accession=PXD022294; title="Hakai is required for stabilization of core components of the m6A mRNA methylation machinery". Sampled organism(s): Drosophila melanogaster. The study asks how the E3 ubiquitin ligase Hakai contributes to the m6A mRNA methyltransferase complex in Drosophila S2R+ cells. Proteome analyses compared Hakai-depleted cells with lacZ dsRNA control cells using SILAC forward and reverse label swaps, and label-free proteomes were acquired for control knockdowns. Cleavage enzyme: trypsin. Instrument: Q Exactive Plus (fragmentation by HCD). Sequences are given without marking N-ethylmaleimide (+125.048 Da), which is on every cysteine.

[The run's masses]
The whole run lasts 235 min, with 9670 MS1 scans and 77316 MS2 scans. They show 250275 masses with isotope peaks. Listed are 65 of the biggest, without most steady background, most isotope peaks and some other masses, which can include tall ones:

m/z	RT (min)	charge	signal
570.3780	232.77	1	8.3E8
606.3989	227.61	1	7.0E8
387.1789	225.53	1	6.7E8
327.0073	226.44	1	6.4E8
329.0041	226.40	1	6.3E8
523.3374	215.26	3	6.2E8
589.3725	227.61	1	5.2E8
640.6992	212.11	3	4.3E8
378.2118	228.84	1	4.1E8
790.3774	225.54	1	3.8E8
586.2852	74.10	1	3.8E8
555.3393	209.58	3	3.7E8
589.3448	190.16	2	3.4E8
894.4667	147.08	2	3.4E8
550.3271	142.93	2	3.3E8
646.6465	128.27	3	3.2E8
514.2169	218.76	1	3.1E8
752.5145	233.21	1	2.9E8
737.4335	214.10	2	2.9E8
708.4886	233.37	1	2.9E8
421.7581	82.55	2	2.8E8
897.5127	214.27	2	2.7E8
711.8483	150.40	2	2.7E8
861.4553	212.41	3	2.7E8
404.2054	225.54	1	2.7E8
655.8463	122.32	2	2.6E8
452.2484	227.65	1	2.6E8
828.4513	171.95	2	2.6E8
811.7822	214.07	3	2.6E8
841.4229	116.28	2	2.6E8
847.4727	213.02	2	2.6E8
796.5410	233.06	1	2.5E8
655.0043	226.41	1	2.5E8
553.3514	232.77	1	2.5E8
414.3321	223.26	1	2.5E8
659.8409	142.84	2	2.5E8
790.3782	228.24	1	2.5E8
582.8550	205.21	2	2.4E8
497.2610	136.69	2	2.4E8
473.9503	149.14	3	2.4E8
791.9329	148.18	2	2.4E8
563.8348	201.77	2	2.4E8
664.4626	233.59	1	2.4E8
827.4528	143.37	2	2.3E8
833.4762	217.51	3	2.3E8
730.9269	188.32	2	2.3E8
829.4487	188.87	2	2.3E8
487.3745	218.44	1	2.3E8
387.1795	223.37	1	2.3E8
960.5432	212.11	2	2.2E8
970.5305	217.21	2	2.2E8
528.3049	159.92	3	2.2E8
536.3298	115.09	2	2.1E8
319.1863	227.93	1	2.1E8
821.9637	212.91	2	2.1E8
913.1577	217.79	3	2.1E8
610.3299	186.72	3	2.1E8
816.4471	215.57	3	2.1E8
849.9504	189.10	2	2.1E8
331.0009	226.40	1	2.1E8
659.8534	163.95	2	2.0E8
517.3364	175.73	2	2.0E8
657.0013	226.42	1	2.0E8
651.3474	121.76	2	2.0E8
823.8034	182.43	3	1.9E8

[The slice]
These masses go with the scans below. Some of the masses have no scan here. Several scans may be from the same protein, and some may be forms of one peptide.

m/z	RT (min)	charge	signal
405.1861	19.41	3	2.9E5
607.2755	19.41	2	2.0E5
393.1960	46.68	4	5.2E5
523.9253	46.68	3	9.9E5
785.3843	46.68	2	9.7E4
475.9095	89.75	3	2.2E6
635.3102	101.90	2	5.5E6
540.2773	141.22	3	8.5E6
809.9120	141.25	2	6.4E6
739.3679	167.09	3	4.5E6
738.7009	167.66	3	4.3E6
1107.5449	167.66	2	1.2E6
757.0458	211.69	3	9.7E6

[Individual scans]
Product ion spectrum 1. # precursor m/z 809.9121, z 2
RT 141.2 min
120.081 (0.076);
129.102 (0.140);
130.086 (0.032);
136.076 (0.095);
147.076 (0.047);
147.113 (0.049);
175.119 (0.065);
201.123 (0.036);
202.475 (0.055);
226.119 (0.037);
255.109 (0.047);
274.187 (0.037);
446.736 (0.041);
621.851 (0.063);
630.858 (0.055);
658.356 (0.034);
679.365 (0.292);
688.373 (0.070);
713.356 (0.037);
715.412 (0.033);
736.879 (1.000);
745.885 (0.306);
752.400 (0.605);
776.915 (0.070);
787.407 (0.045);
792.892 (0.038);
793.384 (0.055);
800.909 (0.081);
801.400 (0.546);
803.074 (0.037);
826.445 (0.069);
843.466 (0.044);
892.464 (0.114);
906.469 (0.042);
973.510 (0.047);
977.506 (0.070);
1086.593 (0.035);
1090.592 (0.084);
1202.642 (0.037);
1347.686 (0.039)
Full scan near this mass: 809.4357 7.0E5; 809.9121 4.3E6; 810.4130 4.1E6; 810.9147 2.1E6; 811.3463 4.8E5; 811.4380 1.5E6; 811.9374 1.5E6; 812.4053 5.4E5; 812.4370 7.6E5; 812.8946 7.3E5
Ions assigned: 147.076 is y1, 793.384 is y6, 906.469 is y7, 977.506 is y8, 1090.592 is y9, 1347.686 is y11, 752.400 is y12 2+, 713.356 is b6, 826.445 is b7, 973.510 is b8, 1086.593 is b9, 621.851 is b10 2+, 679.365 is b11 2+, 736.879 is b12 2+, 255.109 is b2-NH3, 800.909 is precursor-H2O 2+, 801.400 is precursor-NH3 2+, 120.081 is F immonium
Assignment: DREQLAIFLRDDQ (firm)
Protein: Puromycin-sensitive aminopeptidase (Psa, Q8IRH1)

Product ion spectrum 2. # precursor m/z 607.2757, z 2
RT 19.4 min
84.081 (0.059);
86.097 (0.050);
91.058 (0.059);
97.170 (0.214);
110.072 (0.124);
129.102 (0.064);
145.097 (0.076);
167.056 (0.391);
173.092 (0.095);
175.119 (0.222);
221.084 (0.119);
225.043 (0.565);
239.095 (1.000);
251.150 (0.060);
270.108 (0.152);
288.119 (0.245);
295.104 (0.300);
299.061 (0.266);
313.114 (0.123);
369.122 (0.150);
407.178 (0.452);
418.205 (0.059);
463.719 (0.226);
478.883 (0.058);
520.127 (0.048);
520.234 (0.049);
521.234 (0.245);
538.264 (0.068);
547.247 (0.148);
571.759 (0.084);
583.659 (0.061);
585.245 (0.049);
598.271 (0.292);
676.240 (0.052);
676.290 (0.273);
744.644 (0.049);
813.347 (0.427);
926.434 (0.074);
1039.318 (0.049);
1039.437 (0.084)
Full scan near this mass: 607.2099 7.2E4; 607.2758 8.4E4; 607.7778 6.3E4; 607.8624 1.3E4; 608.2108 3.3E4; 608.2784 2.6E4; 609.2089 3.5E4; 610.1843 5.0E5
Ions assigned: 175.119 is y1, 418.205 is y3, 547.247 is y4, 676.290 is y5, 813.347 is y6, 407.178 is y6 2+, 926.434 is y7, 463.719 is y7 2+, 521.234 is y8 2+, 571.759 is y9 2+, 173.092 is b2, 288.119 is b3, 538.264 is b5, 1039.437 is b9, 270.108 is b3-H2O, 145.097 is a2, 598.271 is precursor-H2O 2+, 251.150 is internal LH, 86.097 is L/I immonium, 110.072 is H immonium
Assignment: ATDLHEEQDR (firm)
Protein: Puromycin-sensitive aminopeptidase (Psa, Q8IRH1)

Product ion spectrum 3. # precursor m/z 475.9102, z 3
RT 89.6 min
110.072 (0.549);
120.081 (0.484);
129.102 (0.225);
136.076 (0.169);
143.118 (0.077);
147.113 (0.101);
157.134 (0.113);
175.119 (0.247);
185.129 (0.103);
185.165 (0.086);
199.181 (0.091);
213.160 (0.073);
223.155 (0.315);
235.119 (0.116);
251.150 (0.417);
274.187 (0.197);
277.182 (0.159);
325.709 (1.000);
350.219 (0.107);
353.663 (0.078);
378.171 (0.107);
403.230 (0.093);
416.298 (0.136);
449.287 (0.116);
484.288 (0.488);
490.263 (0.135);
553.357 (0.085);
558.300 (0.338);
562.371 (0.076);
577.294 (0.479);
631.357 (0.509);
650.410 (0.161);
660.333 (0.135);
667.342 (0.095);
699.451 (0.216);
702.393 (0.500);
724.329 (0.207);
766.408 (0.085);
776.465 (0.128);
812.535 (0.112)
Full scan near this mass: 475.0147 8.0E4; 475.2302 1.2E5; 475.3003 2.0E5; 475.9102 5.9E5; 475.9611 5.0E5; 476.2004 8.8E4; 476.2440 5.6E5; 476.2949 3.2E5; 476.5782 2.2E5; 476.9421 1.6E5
Ions assigned: 175.119 is y1, 274.187 is y2, 403.230 is y3, 490.263 is y4, 577.294 is y5, 724.329 is y6, 484.288 is b4, 631.357 is b5, 702.393 is b6, 660.333 is y6-CH4SO, 353.663 is y6-H2O 2+, 120.081 is b2-NH3 2+
Assignment: RVIDFAM[Oxidation]SSEVR (firm)
Protein: Puromycin-sensitive aminopeptidase (Psa, Q8IRH1)
Probable co-eluting peptide: HLVVIVDPHIKR, 3+, precursor 475.96. Ions: 251.150 is b2, 350.219 is b3, 416.298 is y3, 449.287 is b4, 553.357 is y4, 562.371 is b5, 650.410 is y5, 776.465 is b7

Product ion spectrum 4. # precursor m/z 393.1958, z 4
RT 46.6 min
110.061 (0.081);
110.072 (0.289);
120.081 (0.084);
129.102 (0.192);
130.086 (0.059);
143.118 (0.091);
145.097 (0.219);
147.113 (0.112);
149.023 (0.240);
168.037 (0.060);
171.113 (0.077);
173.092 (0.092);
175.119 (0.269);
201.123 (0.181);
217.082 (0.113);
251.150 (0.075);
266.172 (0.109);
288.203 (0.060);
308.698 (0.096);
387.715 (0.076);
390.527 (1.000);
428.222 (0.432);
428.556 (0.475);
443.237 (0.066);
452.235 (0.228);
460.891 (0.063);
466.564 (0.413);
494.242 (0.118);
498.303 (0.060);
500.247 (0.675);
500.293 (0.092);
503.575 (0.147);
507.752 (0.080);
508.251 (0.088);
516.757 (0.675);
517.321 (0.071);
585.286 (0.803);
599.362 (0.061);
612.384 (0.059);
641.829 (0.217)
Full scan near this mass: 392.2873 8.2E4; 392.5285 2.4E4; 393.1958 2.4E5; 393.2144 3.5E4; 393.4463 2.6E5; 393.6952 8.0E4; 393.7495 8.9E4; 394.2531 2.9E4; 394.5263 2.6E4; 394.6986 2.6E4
Compared with scan 2, the neutral mass is about 356.22 Da heavier. Shared peaks include scan 2's b2 and y1. Shifted by that mass, divided by the ion's charge: scan 2's y6 2+ to 585.286 (y9 2+ here), y7 2+ to 641.829 (y10 2+ here).
Ions assigned: 175.119 is y1, 266.172 is y4 2+, 387.715 is y6 2+, 452.235 is y7 2+, 516.757 is y8 2+, 585.286 is y9 2+, 390.527 is y9 3+, 641.829 is y10 2+, 428.222 is y10 3+, 466.564 is y11 3+, 500.247 is y12 3+, 173.092 is b2, 507.752 is y8-H2O 2+, 145.097 is a2, 201.123 is internal IS, 217.082 is internal TD, 251.150 is internal LH, 110.072 is H immonium, 428.556 is y10 3+ isotope, 508.251 is y8-H2O 2+ isotope
Assignment: ATDLHEEQDRISR (firm)
Protein: Puromycin-sensitive aminopeptidase (Psa, Q8IRH1)

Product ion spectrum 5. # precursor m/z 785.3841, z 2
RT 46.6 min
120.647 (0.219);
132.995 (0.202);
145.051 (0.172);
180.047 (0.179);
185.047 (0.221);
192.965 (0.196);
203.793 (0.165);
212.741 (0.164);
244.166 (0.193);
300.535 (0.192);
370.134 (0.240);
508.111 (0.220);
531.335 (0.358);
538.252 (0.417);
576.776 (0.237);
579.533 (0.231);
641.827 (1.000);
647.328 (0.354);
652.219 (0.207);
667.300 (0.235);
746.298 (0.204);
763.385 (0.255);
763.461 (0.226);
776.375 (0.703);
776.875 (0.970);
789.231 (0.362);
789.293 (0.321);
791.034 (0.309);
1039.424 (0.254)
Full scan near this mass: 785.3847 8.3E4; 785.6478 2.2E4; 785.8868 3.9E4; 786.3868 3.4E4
Compared with scan 2, the neutral mass is about 356.22 Da heavier. The peaks in common include scan 2's b5 and b9. Moved by the same mass, divided by the ion's charge: that scan's y1 to 531.335 (y4 here), y7 2+ to 641.827 (y10 2+ here).
Ions assigned: 531.335 is y4, 641.827 is y10 2+, 538.252 is b5, 667.300 is b6, 1039.424 is b9, 576.776 is y9-NH3 2+, 776.375 is precursor-H2O 2+, 776.875 is precursor-NH3 2+
Assignment: ATDLHEEQDRISR (good)
Protein: Puromycin-sensitive aminopeptidase (Psa, Q8IRH1)

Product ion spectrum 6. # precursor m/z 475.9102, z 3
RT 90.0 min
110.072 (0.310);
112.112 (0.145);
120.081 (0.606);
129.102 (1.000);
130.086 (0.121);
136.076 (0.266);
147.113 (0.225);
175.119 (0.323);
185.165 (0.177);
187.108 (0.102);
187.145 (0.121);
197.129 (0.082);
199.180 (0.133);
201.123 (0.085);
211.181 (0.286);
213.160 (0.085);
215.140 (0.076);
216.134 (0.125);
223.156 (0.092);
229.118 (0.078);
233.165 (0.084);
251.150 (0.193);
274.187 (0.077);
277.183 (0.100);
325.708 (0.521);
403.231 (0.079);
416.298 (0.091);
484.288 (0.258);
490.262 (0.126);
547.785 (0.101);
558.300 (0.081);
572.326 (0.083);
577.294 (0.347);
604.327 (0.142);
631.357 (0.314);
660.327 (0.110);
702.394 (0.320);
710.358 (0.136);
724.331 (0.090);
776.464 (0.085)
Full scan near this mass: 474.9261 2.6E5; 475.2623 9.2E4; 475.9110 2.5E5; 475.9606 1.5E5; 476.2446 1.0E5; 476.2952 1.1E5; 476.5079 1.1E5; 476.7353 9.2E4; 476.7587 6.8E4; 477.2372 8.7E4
The same precursor as scan 3 and at about the same time. The peaks in common include scan 3's b5, b6, y1, y2, y3, y4, y5 and y6.
Ions assigned: 175.119 is y1, 274.187 is y2, 403.231 is y3, 490.262 is y4, 577.294 is y5, 724.331 is y6, 484.288 is b4, 631.357 is b5, 702.394 is b6, 660.327 is y6-CH4SO, 120.081 is b2-NH3 2+
Assignment: RVIDFAM[Oxidation]SSEVR (firm)
Protein: Puromycin-sensitive aminopeptidase (Psa, Q8IRH1)

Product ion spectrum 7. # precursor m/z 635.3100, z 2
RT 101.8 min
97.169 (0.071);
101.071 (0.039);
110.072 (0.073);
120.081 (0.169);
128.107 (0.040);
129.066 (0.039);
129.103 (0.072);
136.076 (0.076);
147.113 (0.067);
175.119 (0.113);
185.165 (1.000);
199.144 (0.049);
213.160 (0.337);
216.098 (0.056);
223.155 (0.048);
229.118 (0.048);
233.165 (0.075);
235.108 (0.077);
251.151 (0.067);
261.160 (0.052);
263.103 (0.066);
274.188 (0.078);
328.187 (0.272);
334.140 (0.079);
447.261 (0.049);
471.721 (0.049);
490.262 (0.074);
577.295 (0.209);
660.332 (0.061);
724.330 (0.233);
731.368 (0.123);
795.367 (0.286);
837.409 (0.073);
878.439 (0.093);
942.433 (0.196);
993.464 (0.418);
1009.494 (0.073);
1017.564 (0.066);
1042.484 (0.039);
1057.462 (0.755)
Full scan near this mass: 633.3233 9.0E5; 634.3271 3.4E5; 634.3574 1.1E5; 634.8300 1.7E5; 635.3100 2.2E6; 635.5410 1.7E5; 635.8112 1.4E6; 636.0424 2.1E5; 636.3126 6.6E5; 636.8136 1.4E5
Relative to scan 3, the neutral mass is about 156.10 Da lighter. Recurring here: scan 3's y1, y2, y4, y5 and y6. Shifted by that mass: scan 3's b4 to 328.187 (b3 here).
Ions assigned: 175.119 is y1, 274.188 is y2, 490.262 is y4, 577.295 is y5, 724.330 is y6, 795.367 is y7, 942.433 is y8, 471.721 is y8 2+, 1057.462 is y9, 213.160 is b2, 328.187 is b3, 660.332 is y6-CH4SO, 731.368 is y7-CH4SO, 878.439 is y8-CH4SO, 993.464 is y9-CH4SO, 185.165 is a2, 229.118 is internal ID, 235.108 is internal DF-CO, 263.103 is internal DF, 334.140 is internal DFA, 120.081 is F immonium
Assignment: VIDFAM[Oxidation]SSEVR (firm)
Protein: Puromycin-sensitive aminopeptidase (Psa, Q8IRH1)

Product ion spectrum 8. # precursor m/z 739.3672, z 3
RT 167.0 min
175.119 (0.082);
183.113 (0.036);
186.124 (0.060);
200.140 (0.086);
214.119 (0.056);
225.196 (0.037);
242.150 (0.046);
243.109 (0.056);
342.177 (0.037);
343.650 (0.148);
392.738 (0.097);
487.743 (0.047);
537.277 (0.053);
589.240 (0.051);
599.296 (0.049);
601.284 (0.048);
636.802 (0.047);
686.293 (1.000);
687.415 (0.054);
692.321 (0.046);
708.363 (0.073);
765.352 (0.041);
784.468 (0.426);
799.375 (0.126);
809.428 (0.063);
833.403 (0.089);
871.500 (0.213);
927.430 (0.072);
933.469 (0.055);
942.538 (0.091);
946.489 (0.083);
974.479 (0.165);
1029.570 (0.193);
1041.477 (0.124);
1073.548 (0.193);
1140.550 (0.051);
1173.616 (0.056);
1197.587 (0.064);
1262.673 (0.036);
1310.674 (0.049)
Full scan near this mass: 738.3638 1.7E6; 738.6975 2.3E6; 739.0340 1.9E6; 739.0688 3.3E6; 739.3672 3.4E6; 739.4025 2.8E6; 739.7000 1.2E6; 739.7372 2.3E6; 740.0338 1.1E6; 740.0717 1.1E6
Ions assigned: 175.119 is y1, 589.240 is y4, 686.293 is y5, 343.650 is y5 2+, 799.375 is y6, 927.430 is y7, 1041.477 is y8, 1140.550 is y9, 200.140 is b2, 833.403 is b7, 946.489 is b8, 1173.616 is b10, 708.363 is b12 2+, 183.113 is b2-NH3, 186.124 is internal VN-CO, 214.119 is internal VN, 242.150 is internal LQ, 243.109 is internal NQ, 342.177 is internal QVN
Assignment: AKEVEEFLQVNQIPGCER at M+2 (firm)
Protein: Puromycin-sensitive aminopeptidase (Psa, Q8IRH1)

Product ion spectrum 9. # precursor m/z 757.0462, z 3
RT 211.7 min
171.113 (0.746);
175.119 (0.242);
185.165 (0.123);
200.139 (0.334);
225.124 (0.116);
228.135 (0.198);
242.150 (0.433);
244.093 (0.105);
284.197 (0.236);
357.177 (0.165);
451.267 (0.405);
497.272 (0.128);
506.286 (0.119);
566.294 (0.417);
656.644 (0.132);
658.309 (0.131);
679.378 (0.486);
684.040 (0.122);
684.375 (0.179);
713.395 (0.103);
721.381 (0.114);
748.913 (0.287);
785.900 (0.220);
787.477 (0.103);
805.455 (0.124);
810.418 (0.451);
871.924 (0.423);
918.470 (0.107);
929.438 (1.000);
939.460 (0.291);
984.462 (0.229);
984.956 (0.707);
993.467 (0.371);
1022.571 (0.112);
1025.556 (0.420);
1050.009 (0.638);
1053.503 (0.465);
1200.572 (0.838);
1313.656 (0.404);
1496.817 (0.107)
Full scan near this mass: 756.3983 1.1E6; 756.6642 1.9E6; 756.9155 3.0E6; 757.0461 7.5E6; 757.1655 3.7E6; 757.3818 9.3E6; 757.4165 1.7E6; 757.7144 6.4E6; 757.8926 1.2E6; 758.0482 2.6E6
Ions assigned: 175.119 is y1, 451.267 is y3, 566.294 is y4, 679.378 is y5, 810.418 is y6, 939.460 is y7, 1053.503 is y8, 1200.572 is y9, 1313.656 is y10, 721.381 is y11 2+, 785.900 is y12 2+, 871.924 is y14 2+, 929.438 is y15 2+, 993.467 is y16 2+, 1050.009 is y17 2+, 171.113 is b2, 284.197 is b3, 984.462 is y16-H2O 2+, 984.956 is y16-NH3 2+, 242.150 is internal LQ, 244.093 is internal QD, 357.177 is internal LQD
Assignment: AVLQDGDEKIFNEMLDLYR (firm)
Protein: Puromycin-sensitive aminopeptidase (Psa, Q8IRH1)

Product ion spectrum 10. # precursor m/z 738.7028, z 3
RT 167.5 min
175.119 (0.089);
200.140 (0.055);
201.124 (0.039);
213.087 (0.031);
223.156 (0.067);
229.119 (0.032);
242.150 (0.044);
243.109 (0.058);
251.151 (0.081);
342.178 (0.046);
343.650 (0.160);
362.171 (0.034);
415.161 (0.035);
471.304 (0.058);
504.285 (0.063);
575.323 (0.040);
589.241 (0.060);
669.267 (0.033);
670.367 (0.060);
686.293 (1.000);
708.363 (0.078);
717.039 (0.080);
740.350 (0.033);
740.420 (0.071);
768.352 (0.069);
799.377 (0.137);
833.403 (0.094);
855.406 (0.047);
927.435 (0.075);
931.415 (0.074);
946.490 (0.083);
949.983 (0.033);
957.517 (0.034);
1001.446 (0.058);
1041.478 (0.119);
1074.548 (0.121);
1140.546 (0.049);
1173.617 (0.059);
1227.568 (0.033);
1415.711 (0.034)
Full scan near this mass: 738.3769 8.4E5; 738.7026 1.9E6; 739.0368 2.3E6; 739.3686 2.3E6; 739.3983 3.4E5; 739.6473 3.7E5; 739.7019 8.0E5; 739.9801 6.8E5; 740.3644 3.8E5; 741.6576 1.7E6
Ions assigned: 175.119 is y1, 589.241 is y4, 686.293 is y5, 343.650 is y5 2+, 799.377 is y6, 927.435 is y7, 1041.478 is y8, 1140.546 is y9, 200.140 is b2, 833.403 is b7, 946.490 is b8, 1074.548 is b9, 1173.617 is b10, 1415.711 is b12, 708.363 is b12 2+, 669.267 is y5-NH3, 201.124 is internal EV-CO, 229.119 is internal EV, 242.150 is internal LQ, 243.109 is internal NQ, 342.178 is internal QVN
Assignment: AKEVEEFLQVNQIPGCER (firm)
Protein: Puromycin-sensitive aminopeptidase (Psa, Q8IRH1)

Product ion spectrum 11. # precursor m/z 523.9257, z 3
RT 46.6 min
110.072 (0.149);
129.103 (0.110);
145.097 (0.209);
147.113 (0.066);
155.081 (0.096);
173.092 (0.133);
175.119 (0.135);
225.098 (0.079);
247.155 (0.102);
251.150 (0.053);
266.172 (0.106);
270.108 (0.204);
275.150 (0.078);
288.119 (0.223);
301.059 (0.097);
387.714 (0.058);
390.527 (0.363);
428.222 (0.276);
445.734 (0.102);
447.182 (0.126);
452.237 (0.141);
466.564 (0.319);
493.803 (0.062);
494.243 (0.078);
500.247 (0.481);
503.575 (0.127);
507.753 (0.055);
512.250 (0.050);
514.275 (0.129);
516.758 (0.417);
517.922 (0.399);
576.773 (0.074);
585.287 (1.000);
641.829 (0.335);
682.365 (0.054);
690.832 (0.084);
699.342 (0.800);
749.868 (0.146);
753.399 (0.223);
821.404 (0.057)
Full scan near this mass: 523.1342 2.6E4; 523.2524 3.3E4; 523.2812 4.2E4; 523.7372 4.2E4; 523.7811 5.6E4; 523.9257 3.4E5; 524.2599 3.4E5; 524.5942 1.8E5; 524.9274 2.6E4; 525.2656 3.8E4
Same neutral mass as scan 4, in a different charge state and at about the same time. Shared peaks include scan 4's y6 2+, y7 2+, y8 2+, y9 2+, y10 2+, y10 3+, y11 3+ and y12 3+.
Ions assigned: 175.119 is y1, 266.172 is y4 2+, 387.714 is y6 2+, 452.237 is y7 2+, 516.758 is y8 2+, 585.287 is y9 2+, 641.829 is y10 2+, 428.222 is y10 3+, 699.342 is y11 2+, 466.564 is y11 3+, 749.868 is y12 2+, 500.247 is y12 3+, 173.092 is b2, 288.119 is b3, 507.753 is y8-H2O 2+, 576.773 is y9-NH3 2+, 690.832 is y11-NH3 2+, 155.081 is b2-H2O, 270.108 is b3-H2O, 145.097 is a2, 517.922 is precursor-H2O 3+, 251.150 is internal LH, 110.072 is H immonium
Assignment: ATDLHEEQDRISR (firm)
Protein: Puromycin-sensitive aminopeptidase (Psa, Q8IRH1)

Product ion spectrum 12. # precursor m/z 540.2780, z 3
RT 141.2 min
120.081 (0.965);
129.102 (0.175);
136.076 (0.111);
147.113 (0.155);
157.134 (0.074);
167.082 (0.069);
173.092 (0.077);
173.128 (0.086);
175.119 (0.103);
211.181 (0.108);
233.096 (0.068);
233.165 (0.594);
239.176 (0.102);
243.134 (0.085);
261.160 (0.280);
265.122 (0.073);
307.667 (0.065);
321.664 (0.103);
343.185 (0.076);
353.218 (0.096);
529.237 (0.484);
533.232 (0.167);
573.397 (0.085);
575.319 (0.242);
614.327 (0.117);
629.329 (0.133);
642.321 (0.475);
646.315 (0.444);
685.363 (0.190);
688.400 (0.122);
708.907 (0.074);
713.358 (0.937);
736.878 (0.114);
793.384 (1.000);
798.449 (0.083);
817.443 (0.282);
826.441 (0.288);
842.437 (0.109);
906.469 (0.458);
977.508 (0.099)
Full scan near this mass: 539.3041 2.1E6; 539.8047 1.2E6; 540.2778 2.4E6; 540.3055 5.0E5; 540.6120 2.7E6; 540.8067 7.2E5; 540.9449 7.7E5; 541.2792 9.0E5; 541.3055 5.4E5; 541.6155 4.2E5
The same neutral mass as scan 1, at another charge and at about the same time. Recurring here: that scan's b6, b7, b12 2+, y6, y7 and y8.
Ions assigned: 533.232 is y4, 646.315 is y5, 793.384 is y6, 906.469 is y7, 977.508 is y8, 529.237 is b4, 265.122 is b4 2+, 642.321 is b5, 321.664 is b5 2+, 713.358 is b6, 826.441 is b7, 736.878 is b12 2+, 614.327 is a5, 685.363 is a6, 798.449 is a7, 233.165 is internal IF-CO, 261.160 is internal IF, 120.081 is F immonium
Assignment: DREQLAIFLRDDQ (firm)
Protein: Puromycin-sensitive aminopeptidase (Psa, Q8IRH1)

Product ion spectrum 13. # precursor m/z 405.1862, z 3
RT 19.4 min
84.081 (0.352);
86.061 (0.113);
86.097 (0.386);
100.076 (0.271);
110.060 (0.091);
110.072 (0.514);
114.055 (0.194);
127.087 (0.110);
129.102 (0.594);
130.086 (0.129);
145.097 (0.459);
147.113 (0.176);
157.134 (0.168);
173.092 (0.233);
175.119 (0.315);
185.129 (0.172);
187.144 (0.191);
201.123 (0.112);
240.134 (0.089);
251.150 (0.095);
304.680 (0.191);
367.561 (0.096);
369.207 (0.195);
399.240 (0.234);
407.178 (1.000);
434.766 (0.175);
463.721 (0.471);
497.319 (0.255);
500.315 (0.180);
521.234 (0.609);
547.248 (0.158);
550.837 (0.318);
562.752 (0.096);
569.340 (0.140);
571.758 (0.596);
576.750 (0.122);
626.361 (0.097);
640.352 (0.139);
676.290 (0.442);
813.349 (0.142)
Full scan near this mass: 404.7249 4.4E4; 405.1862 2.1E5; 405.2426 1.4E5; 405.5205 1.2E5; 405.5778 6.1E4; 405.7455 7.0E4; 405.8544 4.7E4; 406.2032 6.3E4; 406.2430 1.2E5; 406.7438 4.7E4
The same neutral mass as scan 2, in a different charge state and at about the same time. The peaks in common include scan 2's y1, y4, y5, y6, y6 2+, y7 2+, y8 2+ and y9 2+.
Ions assigned: 175.119 is y1, 547.248 is y4, 676.290 is y5, 813.349 is y6, 407.178 is y6 2+, 463.721 is y7 2+, 521.234 is y8 2+, 571.758 is y9 2+, 173.092 is b2, 562.752 is y9-H2O 2+, 145.097 is a2, 251.150 is internal LH, 86.097 is L/I immonium, 110.072 is H immonium
Assignment: ATDLHEEQDR (firm)
Protein: Puromycin-sensitive aminopeptidase (Psa, Q8IRH1)

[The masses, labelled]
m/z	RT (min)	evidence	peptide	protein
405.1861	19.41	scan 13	ATDLHEEQDR	Psa
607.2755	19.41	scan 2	ATDLHEEQDR	Psa
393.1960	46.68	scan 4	ATDLHEEQDRISR	Psa
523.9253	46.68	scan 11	ATDLHEEQDRISR	Psa
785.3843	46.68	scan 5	ATDLHEEQDRISR	Psa
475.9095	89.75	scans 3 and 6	RVIDFAM[Oxidation]SSEVR	Psa
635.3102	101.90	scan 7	VIDFAM[Oxidation]SSEVR	Psa
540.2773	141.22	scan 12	DREQLAIFLRDDQ	Psa
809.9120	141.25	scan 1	DREQLAIFLRDDQ	Psa
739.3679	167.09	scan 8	AKEVEEFLQVNQIPGCER at M+2	Psa
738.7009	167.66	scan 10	AKEVEEFLQVNQIPGCER	Psa
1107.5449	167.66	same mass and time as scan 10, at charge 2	AKEVEEFLQVNQIPGCER	Psa
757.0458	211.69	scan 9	AVLQDGDEKIFNEMLDLYR	Psa

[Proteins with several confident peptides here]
- Scans 1, 2, 3, 4, 5, 6, 7, 8, 9, 10, 11, 12 and 13: 7 peptides of Puromycin-sensitive aminopeptidase (Psa, Q8IRH1). These scans cover residues 913-944, 957-968, 1027-1044 and 1063-1075 of its 1075 residues.